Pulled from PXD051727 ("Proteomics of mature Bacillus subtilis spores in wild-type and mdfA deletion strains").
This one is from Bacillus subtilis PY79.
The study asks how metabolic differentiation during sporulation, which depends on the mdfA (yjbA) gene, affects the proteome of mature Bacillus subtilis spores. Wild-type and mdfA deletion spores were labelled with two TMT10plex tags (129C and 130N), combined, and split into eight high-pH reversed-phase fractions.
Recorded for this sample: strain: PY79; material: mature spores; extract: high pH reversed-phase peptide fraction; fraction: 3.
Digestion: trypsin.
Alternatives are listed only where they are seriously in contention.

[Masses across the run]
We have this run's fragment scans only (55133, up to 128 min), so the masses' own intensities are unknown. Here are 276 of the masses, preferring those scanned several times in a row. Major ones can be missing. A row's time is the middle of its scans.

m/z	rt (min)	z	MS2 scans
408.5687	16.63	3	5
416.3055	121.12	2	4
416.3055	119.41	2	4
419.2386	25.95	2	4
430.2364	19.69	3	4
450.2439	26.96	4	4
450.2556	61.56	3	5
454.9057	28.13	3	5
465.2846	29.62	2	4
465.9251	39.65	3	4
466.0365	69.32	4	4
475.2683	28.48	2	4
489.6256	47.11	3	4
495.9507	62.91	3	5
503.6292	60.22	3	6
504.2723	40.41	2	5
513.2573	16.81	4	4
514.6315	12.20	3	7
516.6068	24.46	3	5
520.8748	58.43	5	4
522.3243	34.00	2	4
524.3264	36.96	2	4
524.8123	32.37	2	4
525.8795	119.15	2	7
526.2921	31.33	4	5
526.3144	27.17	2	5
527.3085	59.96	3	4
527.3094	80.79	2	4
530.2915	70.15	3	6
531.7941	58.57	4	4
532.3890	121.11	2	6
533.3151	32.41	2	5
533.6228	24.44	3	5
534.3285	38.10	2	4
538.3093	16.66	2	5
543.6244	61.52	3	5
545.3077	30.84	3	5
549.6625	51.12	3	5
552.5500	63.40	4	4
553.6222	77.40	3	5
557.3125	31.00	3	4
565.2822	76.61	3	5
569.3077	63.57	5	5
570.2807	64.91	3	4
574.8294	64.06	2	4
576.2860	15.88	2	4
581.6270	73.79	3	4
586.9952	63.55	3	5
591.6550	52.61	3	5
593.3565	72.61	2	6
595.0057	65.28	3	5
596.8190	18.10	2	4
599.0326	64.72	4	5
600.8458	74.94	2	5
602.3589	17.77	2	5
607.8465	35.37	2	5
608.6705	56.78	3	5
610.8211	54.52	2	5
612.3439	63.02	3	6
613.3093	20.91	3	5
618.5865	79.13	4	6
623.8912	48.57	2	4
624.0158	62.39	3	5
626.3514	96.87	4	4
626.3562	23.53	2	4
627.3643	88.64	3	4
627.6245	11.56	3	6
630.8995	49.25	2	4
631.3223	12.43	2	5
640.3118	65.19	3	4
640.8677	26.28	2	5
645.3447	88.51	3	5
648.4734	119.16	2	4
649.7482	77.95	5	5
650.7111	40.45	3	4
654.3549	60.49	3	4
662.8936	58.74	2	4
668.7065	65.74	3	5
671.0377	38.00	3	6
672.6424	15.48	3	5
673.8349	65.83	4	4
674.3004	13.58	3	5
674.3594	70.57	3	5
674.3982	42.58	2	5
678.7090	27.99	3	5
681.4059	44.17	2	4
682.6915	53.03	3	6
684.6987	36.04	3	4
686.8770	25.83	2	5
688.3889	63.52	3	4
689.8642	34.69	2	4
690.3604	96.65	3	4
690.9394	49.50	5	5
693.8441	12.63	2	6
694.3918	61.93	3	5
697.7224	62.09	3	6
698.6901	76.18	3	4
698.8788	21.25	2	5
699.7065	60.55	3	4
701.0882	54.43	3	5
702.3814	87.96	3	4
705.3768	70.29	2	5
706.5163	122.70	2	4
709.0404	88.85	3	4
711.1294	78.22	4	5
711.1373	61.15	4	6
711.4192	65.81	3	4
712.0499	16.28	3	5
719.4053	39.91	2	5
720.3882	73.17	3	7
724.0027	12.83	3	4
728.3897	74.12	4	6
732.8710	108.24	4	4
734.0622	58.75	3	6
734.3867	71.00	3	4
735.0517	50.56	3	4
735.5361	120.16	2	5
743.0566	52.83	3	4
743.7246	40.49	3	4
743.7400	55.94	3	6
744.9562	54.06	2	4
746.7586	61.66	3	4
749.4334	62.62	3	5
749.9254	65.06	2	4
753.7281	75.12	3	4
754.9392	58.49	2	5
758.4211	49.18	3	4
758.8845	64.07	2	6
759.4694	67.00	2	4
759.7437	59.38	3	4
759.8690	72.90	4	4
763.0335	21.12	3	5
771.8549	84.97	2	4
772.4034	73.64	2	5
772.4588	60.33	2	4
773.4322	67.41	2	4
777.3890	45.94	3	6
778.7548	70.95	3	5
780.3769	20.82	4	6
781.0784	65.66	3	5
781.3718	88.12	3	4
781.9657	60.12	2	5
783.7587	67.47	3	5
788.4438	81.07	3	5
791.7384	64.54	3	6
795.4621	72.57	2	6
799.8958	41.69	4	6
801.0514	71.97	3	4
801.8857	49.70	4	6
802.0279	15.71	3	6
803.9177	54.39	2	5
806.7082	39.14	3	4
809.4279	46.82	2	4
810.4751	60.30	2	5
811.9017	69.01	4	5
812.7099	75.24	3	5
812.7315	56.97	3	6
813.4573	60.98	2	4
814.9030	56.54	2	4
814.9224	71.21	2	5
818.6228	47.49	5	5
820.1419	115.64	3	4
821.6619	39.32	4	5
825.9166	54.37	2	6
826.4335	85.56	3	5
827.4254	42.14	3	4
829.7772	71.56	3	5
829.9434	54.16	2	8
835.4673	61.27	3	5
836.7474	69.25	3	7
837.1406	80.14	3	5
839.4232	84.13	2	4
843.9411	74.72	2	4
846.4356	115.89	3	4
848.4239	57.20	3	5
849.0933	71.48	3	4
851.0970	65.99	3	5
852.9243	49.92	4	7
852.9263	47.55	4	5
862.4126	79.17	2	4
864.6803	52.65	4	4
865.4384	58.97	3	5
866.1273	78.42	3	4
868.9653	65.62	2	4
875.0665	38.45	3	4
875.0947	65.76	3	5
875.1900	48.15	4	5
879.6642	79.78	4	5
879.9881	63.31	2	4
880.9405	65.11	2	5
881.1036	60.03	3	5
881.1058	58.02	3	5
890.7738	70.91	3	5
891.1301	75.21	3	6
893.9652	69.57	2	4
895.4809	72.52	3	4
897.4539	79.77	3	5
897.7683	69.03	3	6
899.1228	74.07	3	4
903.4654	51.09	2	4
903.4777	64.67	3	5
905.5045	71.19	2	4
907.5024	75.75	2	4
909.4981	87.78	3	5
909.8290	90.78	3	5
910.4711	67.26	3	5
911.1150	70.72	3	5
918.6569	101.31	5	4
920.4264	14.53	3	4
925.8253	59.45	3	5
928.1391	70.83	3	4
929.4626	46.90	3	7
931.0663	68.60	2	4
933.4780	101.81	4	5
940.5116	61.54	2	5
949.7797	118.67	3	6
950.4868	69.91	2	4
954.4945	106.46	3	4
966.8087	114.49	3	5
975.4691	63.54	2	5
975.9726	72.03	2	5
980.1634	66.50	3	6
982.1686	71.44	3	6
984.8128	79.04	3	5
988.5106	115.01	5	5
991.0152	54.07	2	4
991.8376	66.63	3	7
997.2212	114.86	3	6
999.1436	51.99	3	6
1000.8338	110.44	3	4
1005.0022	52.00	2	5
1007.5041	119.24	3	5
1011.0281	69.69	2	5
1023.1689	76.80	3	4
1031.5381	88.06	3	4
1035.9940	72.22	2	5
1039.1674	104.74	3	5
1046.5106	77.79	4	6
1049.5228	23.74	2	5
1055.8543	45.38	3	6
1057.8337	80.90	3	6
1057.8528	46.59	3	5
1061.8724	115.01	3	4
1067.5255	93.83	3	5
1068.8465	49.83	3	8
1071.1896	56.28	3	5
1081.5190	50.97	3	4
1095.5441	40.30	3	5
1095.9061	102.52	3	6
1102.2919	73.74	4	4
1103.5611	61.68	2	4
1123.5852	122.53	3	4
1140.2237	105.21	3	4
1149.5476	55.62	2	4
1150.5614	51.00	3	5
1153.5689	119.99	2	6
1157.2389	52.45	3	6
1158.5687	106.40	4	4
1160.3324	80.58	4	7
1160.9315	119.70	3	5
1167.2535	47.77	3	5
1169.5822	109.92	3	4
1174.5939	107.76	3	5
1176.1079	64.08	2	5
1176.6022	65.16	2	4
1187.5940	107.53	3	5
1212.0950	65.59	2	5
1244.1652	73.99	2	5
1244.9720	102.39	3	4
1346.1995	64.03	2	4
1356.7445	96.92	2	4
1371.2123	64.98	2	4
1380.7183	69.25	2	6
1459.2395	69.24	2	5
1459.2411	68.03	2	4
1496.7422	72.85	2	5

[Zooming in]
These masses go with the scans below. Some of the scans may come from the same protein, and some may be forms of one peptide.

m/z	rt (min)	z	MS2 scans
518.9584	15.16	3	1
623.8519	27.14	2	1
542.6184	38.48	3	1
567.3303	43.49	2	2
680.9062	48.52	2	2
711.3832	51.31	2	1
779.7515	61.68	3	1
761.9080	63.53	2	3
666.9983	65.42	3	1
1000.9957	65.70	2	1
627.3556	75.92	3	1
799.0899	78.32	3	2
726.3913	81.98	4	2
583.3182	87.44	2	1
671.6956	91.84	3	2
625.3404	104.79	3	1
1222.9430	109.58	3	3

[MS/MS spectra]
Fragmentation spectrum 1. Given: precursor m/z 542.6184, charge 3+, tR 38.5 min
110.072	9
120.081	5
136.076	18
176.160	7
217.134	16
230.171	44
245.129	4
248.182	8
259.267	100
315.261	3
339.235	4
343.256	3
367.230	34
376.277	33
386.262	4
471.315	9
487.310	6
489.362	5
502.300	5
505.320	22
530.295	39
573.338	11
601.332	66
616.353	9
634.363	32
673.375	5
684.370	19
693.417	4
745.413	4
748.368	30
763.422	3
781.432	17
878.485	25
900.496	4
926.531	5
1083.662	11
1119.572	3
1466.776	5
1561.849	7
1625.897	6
Candidate: (+229.16)-HYAM(+15.99)PFEEK(+229.16)
Conf.: 99%
From: Uncharacterized membrane protein YjcL (yjcL, O31634)
Fragment ions: 601.332 is b3; 230.171 is whole tag; 530.295 is b2; 367.230 is b1; 376.277 is y1; 634.363 is y3; 748.368 is b4; 878.485 is y5; 505.320 is y2; 684.370 is b4-CH4SO; 136.076 is Y immonium; 781.432 is y4; 217.134 is int PF-CO; 573.338 is a3; 616.353 is y3-H2O; 110.072 is H immonium; 487.310 is y2-H2O; 502.300 is a2; 120.081 is F immonium; 245.129 is int PF; 339.235 is a1; 763.422 is y4-H2O

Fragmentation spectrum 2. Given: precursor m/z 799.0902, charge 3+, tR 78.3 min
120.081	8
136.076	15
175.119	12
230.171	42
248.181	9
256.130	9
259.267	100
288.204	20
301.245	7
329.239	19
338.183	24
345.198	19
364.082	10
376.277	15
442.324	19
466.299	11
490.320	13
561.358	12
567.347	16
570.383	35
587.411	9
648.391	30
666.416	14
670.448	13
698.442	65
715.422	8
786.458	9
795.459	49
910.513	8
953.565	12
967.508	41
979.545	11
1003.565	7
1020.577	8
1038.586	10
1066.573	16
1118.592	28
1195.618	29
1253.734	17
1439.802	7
Candidate: (+229.16)-VHTVEN(+0.98)GVEYELFSANK(+229.16)
Conf.: 95%
From: Putative teichuronic acid biosynthesis glycosyltransferase TuaH (tuaH, O32267)
Fragment ions: 795.459 is b5; 230.171 is whole tag; 967.508 is b7; 648.391 is y4; 1195.618 is b9; 338.183 is int HTV; 329.239 is b1; 1066.573 is b8; 567.347 is b3; 376.277 is y1; 136.076 is Y immonium; 666.416 is b4; 490.320 is y2; 561.358 is y3; 466.299 is b2; 1038.586 is a8; 120.081 is F immonium; 301.245 is a1

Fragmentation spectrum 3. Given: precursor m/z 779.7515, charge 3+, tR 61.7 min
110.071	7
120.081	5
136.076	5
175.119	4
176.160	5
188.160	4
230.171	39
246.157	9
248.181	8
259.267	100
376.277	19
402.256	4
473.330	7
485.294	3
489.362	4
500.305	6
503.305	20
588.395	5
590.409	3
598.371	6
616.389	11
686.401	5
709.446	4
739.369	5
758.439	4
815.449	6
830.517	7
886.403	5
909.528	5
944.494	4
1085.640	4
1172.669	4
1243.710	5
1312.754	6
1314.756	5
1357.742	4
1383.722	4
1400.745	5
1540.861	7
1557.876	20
Candidate: (+229.16)-AAQVSEEASTPQGFN(+0.98)TLK(+229.16)
Conf.: 80%
From: General stress protein 13 (yugI, P80870), if the peptide is right
Fragment ions: 230.171 is whole tag; 376.277 is y1; 815.449 is b6; 500.305 is b3; 686.401 is b5; 120.081 is F immonium; 909.528 is y6; 489.362 is y2; 944.494 is b7; 590.409 is y3

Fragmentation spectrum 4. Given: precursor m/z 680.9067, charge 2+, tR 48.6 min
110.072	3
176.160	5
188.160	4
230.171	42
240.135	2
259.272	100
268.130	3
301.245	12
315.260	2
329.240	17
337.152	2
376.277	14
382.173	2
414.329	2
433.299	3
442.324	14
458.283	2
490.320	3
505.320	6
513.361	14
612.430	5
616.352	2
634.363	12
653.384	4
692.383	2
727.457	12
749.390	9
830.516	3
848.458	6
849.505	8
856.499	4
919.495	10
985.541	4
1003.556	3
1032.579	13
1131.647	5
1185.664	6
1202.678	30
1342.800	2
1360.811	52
Candidate: (+229.16)-VLAVDEEK(+229.16)
Conf.: 99%
From: General stress protein 13 (yugI, P80870)
Fragment ions: 1360.811 is precursor; 230.171 is whole tag; 329.240 is b1; 513.361 is b3; 442.324 is b2; 376.277 is y1; 1032.579 is y7; 301.245 is a1; 634.363 is y3; 727.457 is b5; 919.495 is y6; 749.390 is y4; 848.458 is y5; 505.320 is y2; 612.430 is b4; 985.541 is b7; 856.499 is b6; 414.329 is a2; 616.352 is y3-H2O

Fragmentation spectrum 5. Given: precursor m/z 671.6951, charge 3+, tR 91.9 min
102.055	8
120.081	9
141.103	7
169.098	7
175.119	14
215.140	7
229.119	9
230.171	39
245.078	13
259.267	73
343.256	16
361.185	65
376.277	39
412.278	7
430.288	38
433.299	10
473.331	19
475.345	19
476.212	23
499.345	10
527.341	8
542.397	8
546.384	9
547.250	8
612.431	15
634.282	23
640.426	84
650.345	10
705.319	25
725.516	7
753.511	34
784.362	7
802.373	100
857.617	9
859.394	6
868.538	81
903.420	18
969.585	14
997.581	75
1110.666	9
Candidate: (+229.16)-LSPLLDELTPASAN(+0.98)GER
Conf.: 99%
From: Putative teichuronic acid biosynthesis glycosyltransferase TuaH (tuaH, O32267)
Fragment ions: 802.373 is y8; 640.426 is b4; 868.538 is b6; 997.581 is b7; 361.185 is y3; 230.171 is whole tag; 430.288 is b2; 753.511 is b5; 705.319 is y7; 476.212 is y4; 634.282 is y6; 903.420 is y9; 343.256 is b1; 612.431 is a4; 175.119 is y1; 969.585 is a7; 245.078 is int DE; 499.345 is a3; 229.119 is int LD; 1110.666 is b8; 102.055 is E immonium; 527.341 is b3; 547.250 is y5; 725.516 is a5; 784.362 is y8-H2O; 215.140 is int LT; 169.098 is int PA; 141.103 is int PA-CO; 412.278 is b2-H2O

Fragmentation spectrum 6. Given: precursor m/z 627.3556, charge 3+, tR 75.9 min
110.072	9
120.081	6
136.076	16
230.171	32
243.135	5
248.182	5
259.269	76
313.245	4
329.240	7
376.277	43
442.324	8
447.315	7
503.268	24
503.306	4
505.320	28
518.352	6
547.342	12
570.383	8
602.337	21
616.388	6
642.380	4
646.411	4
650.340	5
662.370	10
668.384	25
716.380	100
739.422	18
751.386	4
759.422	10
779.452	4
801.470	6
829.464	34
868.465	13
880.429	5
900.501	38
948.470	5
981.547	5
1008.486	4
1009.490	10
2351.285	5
Candidate: (+229.16)-YGAETEQLLQAAK(+229.16)
Conf.: 99%
From: Putative cysteine desulfurase IscS 2 (iscS2, O34874)
Fragment ions: 376.277 is y1; 230.171 is whole tag; 136.076 is Y immonium; 447.315 is y2; 518.352 is y3; 650.340 is b4; 880.429 is b6; 1008.486 is b7; 751.386 is b5; 646.411 is y4

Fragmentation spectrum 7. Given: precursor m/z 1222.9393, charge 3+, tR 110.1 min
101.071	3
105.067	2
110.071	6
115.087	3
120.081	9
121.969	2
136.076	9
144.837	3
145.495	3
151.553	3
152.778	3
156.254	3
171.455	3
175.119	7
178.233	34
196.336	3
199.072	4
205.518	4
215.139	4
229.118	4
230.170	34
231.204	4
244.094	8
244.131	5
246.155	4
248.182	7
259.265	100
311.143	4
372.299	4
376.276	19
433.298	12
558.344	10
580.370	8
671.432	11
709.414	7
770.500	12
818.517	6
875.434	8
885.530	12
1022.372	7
Candidate: unknown

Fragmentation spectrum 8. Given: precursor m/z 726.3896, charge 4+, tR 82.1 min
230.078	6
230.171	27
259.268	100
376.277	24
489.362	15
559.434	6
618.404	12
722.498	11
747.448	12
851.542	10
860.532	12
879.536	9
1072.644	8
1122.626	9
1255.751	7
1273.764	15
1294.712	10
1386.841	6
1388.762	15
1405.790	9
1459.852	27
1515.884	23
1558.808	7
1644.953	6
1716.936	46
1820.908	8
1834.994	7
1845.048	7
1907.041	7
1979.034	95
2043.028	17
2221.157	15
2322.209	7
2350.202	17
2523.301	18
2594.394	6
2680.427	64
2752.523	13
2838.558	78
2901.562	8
Candidate: (+229.16)-K(+229.16)YEM(+15.99)ESARPVDFDIEELK(+229.16)
Conf.: 90%
From: Gluconeogenesis factor (mgfK, O06974)
Fragment ions: 1979.034 is b13-CH4SO; 1716.936 is b11-CH4SO; 230.171 is whole tag; 376.277 is y1; 2043.028 is b13; 2350.202 is b16-CH4SO; 2221.157 is b15-CH4SO; 489.362 is y2; 618.404 is y3; 747.448 is y4; 860.532 is y5; 722.498 is a2; 851.542 is a3; 879.536 is b3; 1122.626 is y7; 1405.790 is b8-CH4SO; 559.434 is a1

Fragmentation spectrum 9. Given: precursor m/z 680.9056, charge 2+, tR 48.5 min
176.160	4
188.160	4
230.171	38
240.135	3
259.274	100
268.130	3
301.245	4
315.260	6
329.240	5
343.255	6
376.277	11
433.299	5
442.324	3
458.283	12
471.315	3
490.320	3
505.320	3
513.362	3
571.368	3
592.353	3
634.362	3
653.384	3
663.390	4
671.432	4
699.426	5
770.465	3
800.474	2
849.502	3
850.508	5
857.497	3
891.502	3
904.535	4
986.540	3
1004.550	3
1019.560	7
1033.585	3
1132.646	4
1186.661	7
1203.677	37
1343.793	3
The same precursor as scan 4 and at about the same time. The peaks in common include scan 4's b1, b2, b3, y1, y2 and y3.
Candidate: (+229.16)-VLAVDEEK(+229.16)
Conf.: 85%
From: General stress protein 13 (yugI, P80870)
Fragment ions: 230.171 is whole tag; 376.277 is y1; 329.240 is b1; 301.245 is a1; 505.320 is y2; 513.362 is b3; 442.324 is b2; 634.362 is y3

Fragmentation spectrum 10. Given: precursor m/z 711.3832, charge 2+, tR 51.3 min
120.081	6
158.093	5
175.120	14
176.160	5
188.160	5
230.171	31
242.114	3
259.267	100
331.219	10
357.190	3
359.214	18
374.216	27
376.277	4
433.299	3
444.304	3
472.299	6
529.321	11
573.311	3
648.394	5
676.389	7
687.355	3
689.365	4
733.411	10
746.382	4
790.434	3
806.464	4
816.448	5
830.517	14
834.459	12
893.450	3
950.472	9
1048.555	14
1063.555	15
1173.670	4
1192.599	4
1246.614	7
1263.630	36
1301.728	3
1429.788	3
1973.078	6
Candidate: (+229.16)-ELGFGTVDQAR
Conf.: 99%
From: Serine/threonine-protein kinase RsbT (rsbT, P42411)
Fragment ions: 230.171 is whole tag; 374.216 is y3; 359.214 is b1; 1063.555 is y10; 1048.555 is b8; 175.120 is y1; 834.459 is b6; 529.321 is b3; 331.219 is a1; 733.411 is b5; 950.472 is y9; 676.389 is b4; 472.299 is b2; 120.081 is F immonium; 816.448 is b6-H2O; 158.093 is y1-NH3; 648.394 is a4; 806.464 is a6; 746.382 is y7; 689.365 is y6; 893.450 is y8; 444.304 is a2; 357.190 is y3-NH3

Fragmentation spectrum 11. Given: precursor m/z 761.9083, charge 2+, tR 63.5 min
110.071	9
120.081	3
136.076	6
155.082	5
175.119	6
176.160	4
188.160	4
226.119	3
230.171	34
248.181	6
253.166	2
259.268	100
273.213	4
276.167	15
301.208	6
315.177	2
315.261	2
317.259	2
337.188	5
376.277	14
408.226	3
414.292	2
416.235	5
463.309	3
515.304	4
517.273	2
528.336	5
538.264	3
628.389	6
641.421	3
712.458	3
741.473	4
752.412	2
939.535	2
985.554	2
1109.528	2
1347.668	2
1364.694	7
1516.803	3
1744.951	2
Candidate: (+229.16)-AINLASADFDTR
Conf.: 99%
From: Putative cysteine desulfurase IscS 2 (iscS2, O34874)
Fragment ions: 230.171 is whole tag; 276.167 is y2; 175.119 is y1; 301.208 is b1; 528.336 is b3; 273.213 is a1; 641.421 is b4; 120.081 is F immonium; 712.458 is b5; 538.264 is y4; 985.554 is b8; 414.292 is b2; 1109.528 is y10

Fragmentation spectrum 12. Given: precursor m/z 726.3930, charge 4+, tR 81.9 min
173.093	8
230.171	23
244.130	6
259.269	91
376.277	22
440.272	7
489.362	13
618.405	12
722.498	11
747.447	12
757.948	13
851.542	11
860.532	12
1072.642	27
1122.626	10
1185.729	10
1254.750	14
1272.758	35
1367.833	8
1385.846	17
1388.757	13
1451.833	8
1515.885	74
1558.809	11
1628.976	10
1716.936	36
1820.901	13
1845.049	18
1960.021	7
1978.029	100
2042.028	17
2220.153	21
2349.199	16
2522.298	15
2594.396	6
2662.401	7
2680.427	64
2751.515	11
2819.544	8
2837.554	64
The same precursor as scan 8 and at about the same time. The peaks in common include that scan's y1, y2, y3, y4, y5 and y7.
Candidate: (+229.16)-K(+229.16)YEM(+15.99)ESARPVDFDIEELK(+229.16)
Conf.: 90%
From: Gluconeogenesis factor (mgfK, O06974)
Fragment ions: 1716.936 is b11-CH4SO; 230.171 is whole tag; 376.277 is y1; 489.362 is y2; 860.532 is y5; 618.405 is y3; 747.447 is y4; 722.498 is a2; 851.542 is a3; 1122.626 is y7; 1960.021 is y15-CH4SO; 440.272 is b3(2+)

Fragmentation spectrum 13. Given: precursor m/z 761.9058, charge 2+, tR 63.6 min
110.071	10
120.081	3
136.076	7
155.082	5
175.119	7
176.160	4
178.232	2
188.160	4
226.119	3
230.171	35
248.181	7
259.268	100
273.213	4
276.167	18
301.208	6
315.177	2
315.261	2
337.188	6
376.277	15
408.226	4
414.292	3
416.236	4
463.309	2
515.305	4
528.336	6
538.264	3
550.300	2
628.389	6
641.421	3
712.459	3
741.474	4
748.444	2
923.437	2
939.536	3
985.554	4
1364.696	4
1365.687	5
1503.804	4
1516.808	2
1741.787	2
Same precursor as scan 11 and at about the same time. Recurring here: that scan's b2, b3, b4, b5, b8, y1, y2 and y4.
Candidate: (+229.16)-AINLASADFDTR
Conf.: 99%
From: Putative cysteine desulfurase IscS 2 (iscS2, O34874)
Fragment ions: 230.171 is whole tag; 276.167 is y2; 175.119 is y1; 301.208 is b1; 528.336 is b3; 273.213 is a1; 985.554 is b8; 641.421 is b4; 414.292 is b2; 538.264 is y4; 712.459 is b5; 120.081 is F immonium

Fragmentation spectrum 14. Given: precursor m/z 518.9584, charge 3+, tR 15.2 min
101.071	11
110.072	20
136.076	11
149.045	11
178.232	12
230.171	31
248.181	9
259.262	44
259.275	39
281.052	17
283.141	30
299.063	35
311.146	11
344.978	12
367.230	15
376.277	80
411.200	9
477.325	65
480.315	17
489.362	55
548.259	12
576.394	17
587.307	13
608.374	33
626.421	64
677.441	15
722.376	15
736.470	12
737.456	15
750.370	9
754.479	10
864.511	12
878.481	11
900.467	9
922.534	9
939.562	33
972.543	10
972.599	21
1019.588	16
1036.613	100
Candidate: ALHHQYQTVTK(+229.16)
Conf.: 99%
From: Putative teichuronic acid biosynthesis glycosyltransferase TuaC (tuaC, O32272)
Fragment ions: 376.277 is y1; 477.325 is y2; 230.171 is whole tag; 110.072 is H immonium; 576.394 is y3; 677.441 is y4; 722.376 is a6; 587.307 is b5; 101.071 is Q immonium; 136.076 is Y immonium; 750.370 is b6

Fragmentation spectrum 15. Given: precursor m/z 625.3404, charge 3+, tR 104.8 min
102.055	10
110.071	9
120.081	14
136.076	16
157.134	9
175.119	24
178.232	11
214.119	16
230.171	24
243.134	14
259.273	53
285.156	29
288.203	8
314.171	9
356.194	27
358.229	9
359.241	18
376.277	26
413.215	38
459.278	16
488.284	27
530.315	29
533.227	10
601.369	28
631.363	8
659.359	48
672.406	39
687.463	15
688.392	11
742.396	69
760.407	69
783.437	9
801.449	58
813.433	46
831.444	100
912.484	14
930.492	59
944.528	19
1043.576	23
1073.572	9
Candidate: (+229.16)-QTAETALEEALEALR
Conf.: 99%
From: Holliday junction branch migration complex subunit RuvA (ruvA, O05392)
Fragment ions: 831.444 is b6; 760.407 is b5; 742.396 is b5-H2O; 930.492 is y8; 801.449 is y7; 659.359 is b4; 813.433 is b6-H2O; 672.406 is y6; 530.315 is b3; 601.369 is y5; 488.284 is y4; 230.171 is whole tag; 175.119 is y1; 1043.576 is y9; 944.528 is b7; 359.241 is y3; 459.278 is b2; 912.484 is y8-H2O; 243.134 is int LE; 102.055 is E immonium; 1073.572 is b8; 783.437 is y7-H2O; 314.171 is int ALE; 358.229 is b1; 288.203 is y2; 631.363 is a4

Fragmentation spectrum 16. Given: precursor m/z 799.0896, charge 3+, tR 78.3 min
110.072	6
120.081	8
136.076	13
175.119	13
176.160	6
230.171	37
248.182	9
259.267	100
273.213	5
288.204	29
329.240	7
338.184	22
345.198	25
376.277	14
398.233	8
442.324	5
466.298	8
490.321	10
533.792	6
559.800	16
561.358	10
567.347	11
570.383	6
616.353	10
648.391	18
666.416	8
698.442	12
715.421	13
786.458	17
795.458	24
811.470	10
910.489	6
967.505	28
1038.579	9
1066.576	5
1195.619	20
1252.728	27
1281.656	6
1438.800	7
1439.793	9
The same precursor as scan 2 and at about the same time. The peaks in common include that scan's b5, b7, b8, b9, y1, y2, y3 and y4.
Candidate: (+229.16)-VHTVEN(+0.98)GVEYELFSANK(+229.16)
Conf.: 98%
From: Putative teichuronic acid biosynthesis glycosyltransferase TuaH (tuaH, O32267)
Fragment ions: 230.171 is whole tag; 967.505 is b7; 795.458 is b5; 338.184 is int HTV; 1195.619 is b9; 648.391 is y4; 376.277 is y1; 136.076 is Y immonium; 567.347 is b3; 490.321 is y2; 561.358 is y3; 1038.579 is a8; 666.416 is b4; 398.233 is b5(2+); 466.298 is b2; 120.081 is F immonium; 329.240 is b1; 910.489 is b6; 110.072 is H immonium; 533.792 is b8(2+); 1066.576 is b8

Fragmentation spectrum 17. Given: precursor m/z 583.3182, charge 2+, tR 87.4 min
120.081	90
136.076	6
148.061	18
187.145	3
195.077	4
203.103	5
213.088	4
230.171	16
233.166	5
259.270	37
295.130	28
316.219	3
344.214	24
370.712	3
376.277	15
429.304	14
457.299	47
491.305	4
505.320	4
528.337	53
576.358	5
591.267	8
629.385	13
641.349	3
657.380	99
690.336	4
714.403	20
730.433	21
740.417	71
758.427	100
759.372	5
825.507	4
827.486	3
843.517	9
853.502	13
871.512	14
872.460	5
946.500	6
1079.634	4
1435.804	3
Candidate: (+229.16)-NIAETLFE
Conf.: 99%
From: Uncharacterized protein YojN (yojN, O31850)
Fragment ions: 758.427 is b5; 657.380 is b4; 120.081 is F immonium; 740.417 is b5-H2O; 528.337 is b3; 457.299 is b2; 295.130 is y2; 344.214 is b1; 730.433 is a5; 148.061 is y1; 230.171 is whole tag; 429.304 is a2; 871.512 is b6; 629.385 is a4; 853.502 is b6-H2O; 843.517 is a6; 316.219 is a1

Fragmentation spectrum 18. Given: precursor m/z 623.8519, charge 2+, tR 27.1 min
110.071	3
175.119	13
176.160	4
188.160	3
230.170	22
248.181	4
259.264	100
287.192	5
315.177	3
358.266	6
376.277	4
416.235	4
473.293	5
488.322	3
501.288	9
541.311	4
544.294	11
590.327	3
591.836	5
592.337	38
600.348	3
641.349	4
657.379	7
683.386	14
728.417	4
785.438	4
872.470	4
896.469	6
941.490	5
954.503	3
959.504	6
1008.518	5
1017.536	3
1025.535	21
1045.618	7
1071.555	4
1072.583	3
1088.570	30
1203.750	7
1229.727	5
Candidate: (+229.16)-GEQIAGSSIR
Conf.: 99%
From: Putative cysteine desulfurase IscS 2 (iscS2, O34874)
Fragment ions: 230.170 is whole tag; 175.119 is y1; 544.294 is b3; 657.379 is b4; 959.504 is b8; 941.490 is b8-H2O; 287.192 is b1; 872.470 is b7; 785.438 is b6; 728.417 is b5; 416.235 is b2; 590.327 is y6; 1072.583 is b9

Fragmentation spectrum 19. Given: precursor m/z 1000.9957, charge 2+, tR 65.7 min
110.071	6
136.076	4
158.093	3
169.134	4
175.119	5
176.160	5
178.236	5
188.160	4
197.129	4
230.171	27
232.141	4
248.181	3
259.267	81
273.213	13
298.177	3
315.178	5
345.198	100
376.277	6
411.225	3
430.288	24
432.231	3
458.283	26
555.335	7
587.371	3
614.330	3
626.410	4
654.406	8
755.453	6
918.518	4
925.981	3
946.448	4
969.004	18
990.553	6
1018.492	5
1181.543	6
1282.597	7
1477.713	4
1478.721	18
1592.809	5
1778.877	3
Candidate: (+229.16)-DIPVTYAC(+57.02)ATLGEM(+15.99)GR selected as M+2
Conf.: 99%
From: Probable N-acetyl-alpha-D-glucosaminyl L-malate deacetylase 2 (bshB2, O31857)
Fragment ions: 345.198 is b1; 230.171 is whole tag; 458.283 is b2; 430.288 is a2; 1478.721 is y14-CH4SO isotope; 654.406 is b4; 555.335 is b3; 755.453 is b5; 315.178 is y3-CH4SO; 175.119 is y1; 1477.713 is y14-CH4SO; 136.076 is Y immonium; 169.134 is int PV-CO; 197.129 is int PV; 626.410 is a4; 232.141 is y2; 946.448 is y9-CH4SO; 918.518 is b6; 614.330 is y6-CH4SO; 298.177 is int PVT; 158.093 is y1-NH3

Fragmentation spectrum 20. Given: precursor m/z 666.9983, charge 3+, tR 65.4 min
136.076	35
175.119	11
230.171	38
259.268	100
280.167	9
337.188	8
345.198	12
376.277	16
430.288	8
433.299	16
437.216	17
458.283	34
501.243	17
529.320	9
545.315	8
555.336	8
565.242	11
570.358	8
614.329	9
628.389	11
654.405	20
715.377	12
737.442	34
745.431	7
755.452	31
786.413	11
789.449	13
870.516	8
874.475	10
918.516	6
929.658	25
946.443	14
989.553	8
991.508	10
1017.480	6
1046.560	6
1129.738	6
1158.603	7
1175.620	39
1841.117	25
Candidate: (+229.16)-DIPVTYAC(+57.02)ATLGEM(+15.99)GR
Conf.: 99%
From: Probable N-acetyl-alpha-D-glucosaminyl L-malate deacetylase 2 (bshB2, O31857)
Fragment ions: 230.171 is whole tag; 136.076 is Y immonium; 737.442 is b5-H2O; 458.283 is b2; 755.452 is b5; 654.405 is b4; 501.243 is y5-CH4SO; 946.443 is y9-CH4SO; 345.198 is b1; 715.377 is y7-CH4SO; 175.119 is y1; 565.242 is y5; 786.413 is y8-CH4SO; 614.329 is y6-CH4SO; 555.336 is b3; 430.288 is a2; 989.553 is b7; 918.516 is b6; 1017.480 is y10-CH4SO
Likely co-fragmented peptide: (+229.16)-LSDSLETALR, 2+, precursor 667.38. Ions: 545.315 is b3; 745.431 is b5; 789.449 is y7; 874.475 is b6; 991.508 is y9; 1046.560 is b8

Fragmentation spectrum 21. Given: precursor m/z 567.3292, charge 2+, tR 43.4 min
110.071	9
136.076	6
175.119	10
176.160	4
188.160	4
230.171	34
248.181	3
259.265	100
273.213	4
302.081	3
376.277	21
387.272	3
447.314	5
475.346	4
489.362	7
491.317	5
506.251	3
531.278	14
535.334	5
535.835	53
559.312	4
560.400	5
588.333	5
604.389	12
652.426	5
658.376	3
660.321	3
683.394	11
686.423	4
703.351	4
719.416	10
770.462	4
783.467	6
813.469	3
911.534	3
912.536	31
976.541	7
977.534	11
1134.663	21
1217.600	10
Candidate: (+229.16)-AM(+15.99)GLEVIR
Conf.: 90%
From: Gluconeogenesis factor (mgfK, O06974)
Fragment ions: 230.171 is whole tag; 683.394 is b5-CH4SO; 175.119 is y1; 535.334 is precursor-CH4SO(2+); 273.213 is a1; 686.423 is y6; 387.272 is y3

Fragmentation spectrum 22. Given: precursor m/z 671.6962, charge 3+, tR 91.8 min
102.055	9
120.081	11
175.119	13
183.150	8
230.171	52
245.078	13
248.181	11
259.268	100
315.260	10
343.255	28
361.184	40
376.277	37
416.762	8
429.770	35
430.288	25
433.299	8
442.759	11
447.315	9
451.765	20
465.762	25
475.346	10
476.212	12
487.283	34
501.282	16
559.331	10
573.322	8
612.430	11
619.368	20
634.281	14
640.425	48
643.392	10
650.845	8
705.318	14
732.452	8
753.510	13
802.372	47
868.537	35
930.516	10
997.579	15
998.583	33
The same precursor as scan 5 and at about the same time. Shared peaks include that scan's b6, b7, y1, y3, y4, y6, y7 and y8.
Candidate: (+229.16)-LSPLLDELTPASAN(+0.98)GER
Conf.: 99%
From: Putative teichuronic acid biosynthesis glycosyltransferase TuaH (tuaH, O32267)
Fragment ions: 230.171 is whole tag; 640.425 is b4; 802.372 is y8; 361.184 is y3; 868.537 is b6; 343.255 is b1; 430.288 is b2; 997.579 is b7; 705.318 is y7; 634.281 is y6; 753.510 is b5; 175.119 is y1; 476.212 is y4; 612.430 is a4; 315.260 is a1; 102.055 is E immonium

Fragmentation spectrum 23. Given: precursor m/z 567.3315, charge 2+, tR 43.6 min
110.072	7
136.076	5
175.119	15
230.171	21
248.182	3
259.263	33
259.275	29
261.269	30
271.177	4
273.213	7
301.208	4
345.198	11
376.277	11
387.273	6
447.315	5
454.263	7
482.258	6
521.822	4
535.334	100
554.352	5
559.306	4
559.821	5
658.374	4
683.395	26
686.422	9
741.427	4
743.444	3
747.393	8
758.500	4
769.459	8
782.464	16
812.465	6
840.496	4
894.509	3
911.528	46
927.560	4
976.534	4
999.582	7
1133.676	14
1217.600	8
The same precursor as scan 21 and at about the same time. The peaks in common include that scan's y1, y3 and y6.
Candidate: (+229.16)-AM(+15.99)GLEVIR
Conf.: 90%
From: Gluconeogenesis factor (mgfK, O06974)
Fragment ions: 535.334 is precursor-CH4SO(2+); 683.395 is b5-CH4SO; 230.171 is whole tag; 782.464 is b6-CH4SO; 175.119 is y1; 686.422 is y6; 747.393 is b5; 769.459 is y7-CH4SO; 273.213 is a1; 387.273 is y3; 554.352 is b4-CH4SO; 271.177 is y2-NH3; 301.208 is b1

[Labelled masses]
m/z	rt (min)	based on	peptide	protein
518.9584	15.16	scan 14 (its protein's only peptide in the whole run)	ALHHQYQTVTK(+229.16)	tuaC (rests on one peptide)
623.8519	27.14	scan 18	(+229.16)-GEQIAGSSIR	iscS2
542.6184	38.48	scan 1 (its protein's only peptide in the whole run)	(+229.16)-HYAM(+15.99)PFEEK(+229.16)	yjcL (rests on one peptide)
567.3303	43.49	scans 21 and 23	(+229.16)-AM(+15.99)GLEVIR	mgfK
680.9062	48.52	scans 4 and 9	(+229.16)-VLAVDEEK(+229.16)	yugI
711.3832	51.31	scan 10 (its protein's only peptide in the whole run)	(+229.16)-ELGFGTVDQAR	rsbT (rests on one peptide)
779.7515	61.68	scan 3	(+229.16)-AAQVSEEASTPQGFN(+0.98)TLK(+229.16) (uncertain)	yugI, if the peptide is right
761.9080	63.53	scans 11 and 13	(+229.16)-AINLASADFDTR	iscS2
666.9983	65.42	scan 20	(+229.16)-DIPVTYAC(+57.02)ATLGEM(+15.99)GR	bshB2
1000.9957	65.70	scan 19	(+229.16)-DIPVTYAC(+57.02)ATLGEM(+15.99)GR selected as M+2	bshB2
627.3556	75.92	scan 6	(+229.16)-YGAETEQLLQAAK(+229.16)	iscS2
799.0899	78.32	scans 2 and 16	(+229.16)-VHTVEN(+0.98)GVEYELFSANK(+229.16)	tuaH
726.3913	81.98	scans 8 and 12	(+229.16)-K(+229.16)YEM(+15.99)ESARPVDFDIEELK(+229.16)	mgfK
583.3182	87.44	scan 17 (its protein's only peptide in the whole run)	(+229.16)-NIAETLFE	yojN (rests on one peptide)
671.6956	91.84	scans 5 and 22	(+229.16)-LSPLLDELTPASAN(+0.98)GER	tuaH
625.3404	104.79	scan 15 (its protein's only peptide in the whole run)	(+229.16)-QTAETALEEALEALR	ruvA (rests on one peptide)
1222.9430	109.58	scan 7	not assigned	-

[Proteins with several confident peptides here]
- Scans 2, 5, 16 and 22: 2 peptides of Putative teichuronic acid biosynthesis glycosyltransferase TuaH (tuaH, O32267). These scans cover residues 91-107 and 192-208 of its 397 residues.
- Scans 6, 11, 13 and 18: 3 peptides of Putative cysteine desulfurase IscS 2 (iscS2, O34874). These scans cover residues 37-49, 249-260 and 341-350 of its 381 residues.
- Scans 8, 12, 21 and 23: 2 peptides of Gluconeogenesis factor (mgfK, O06974). These scans cover residues 264-289 of its 317 residues.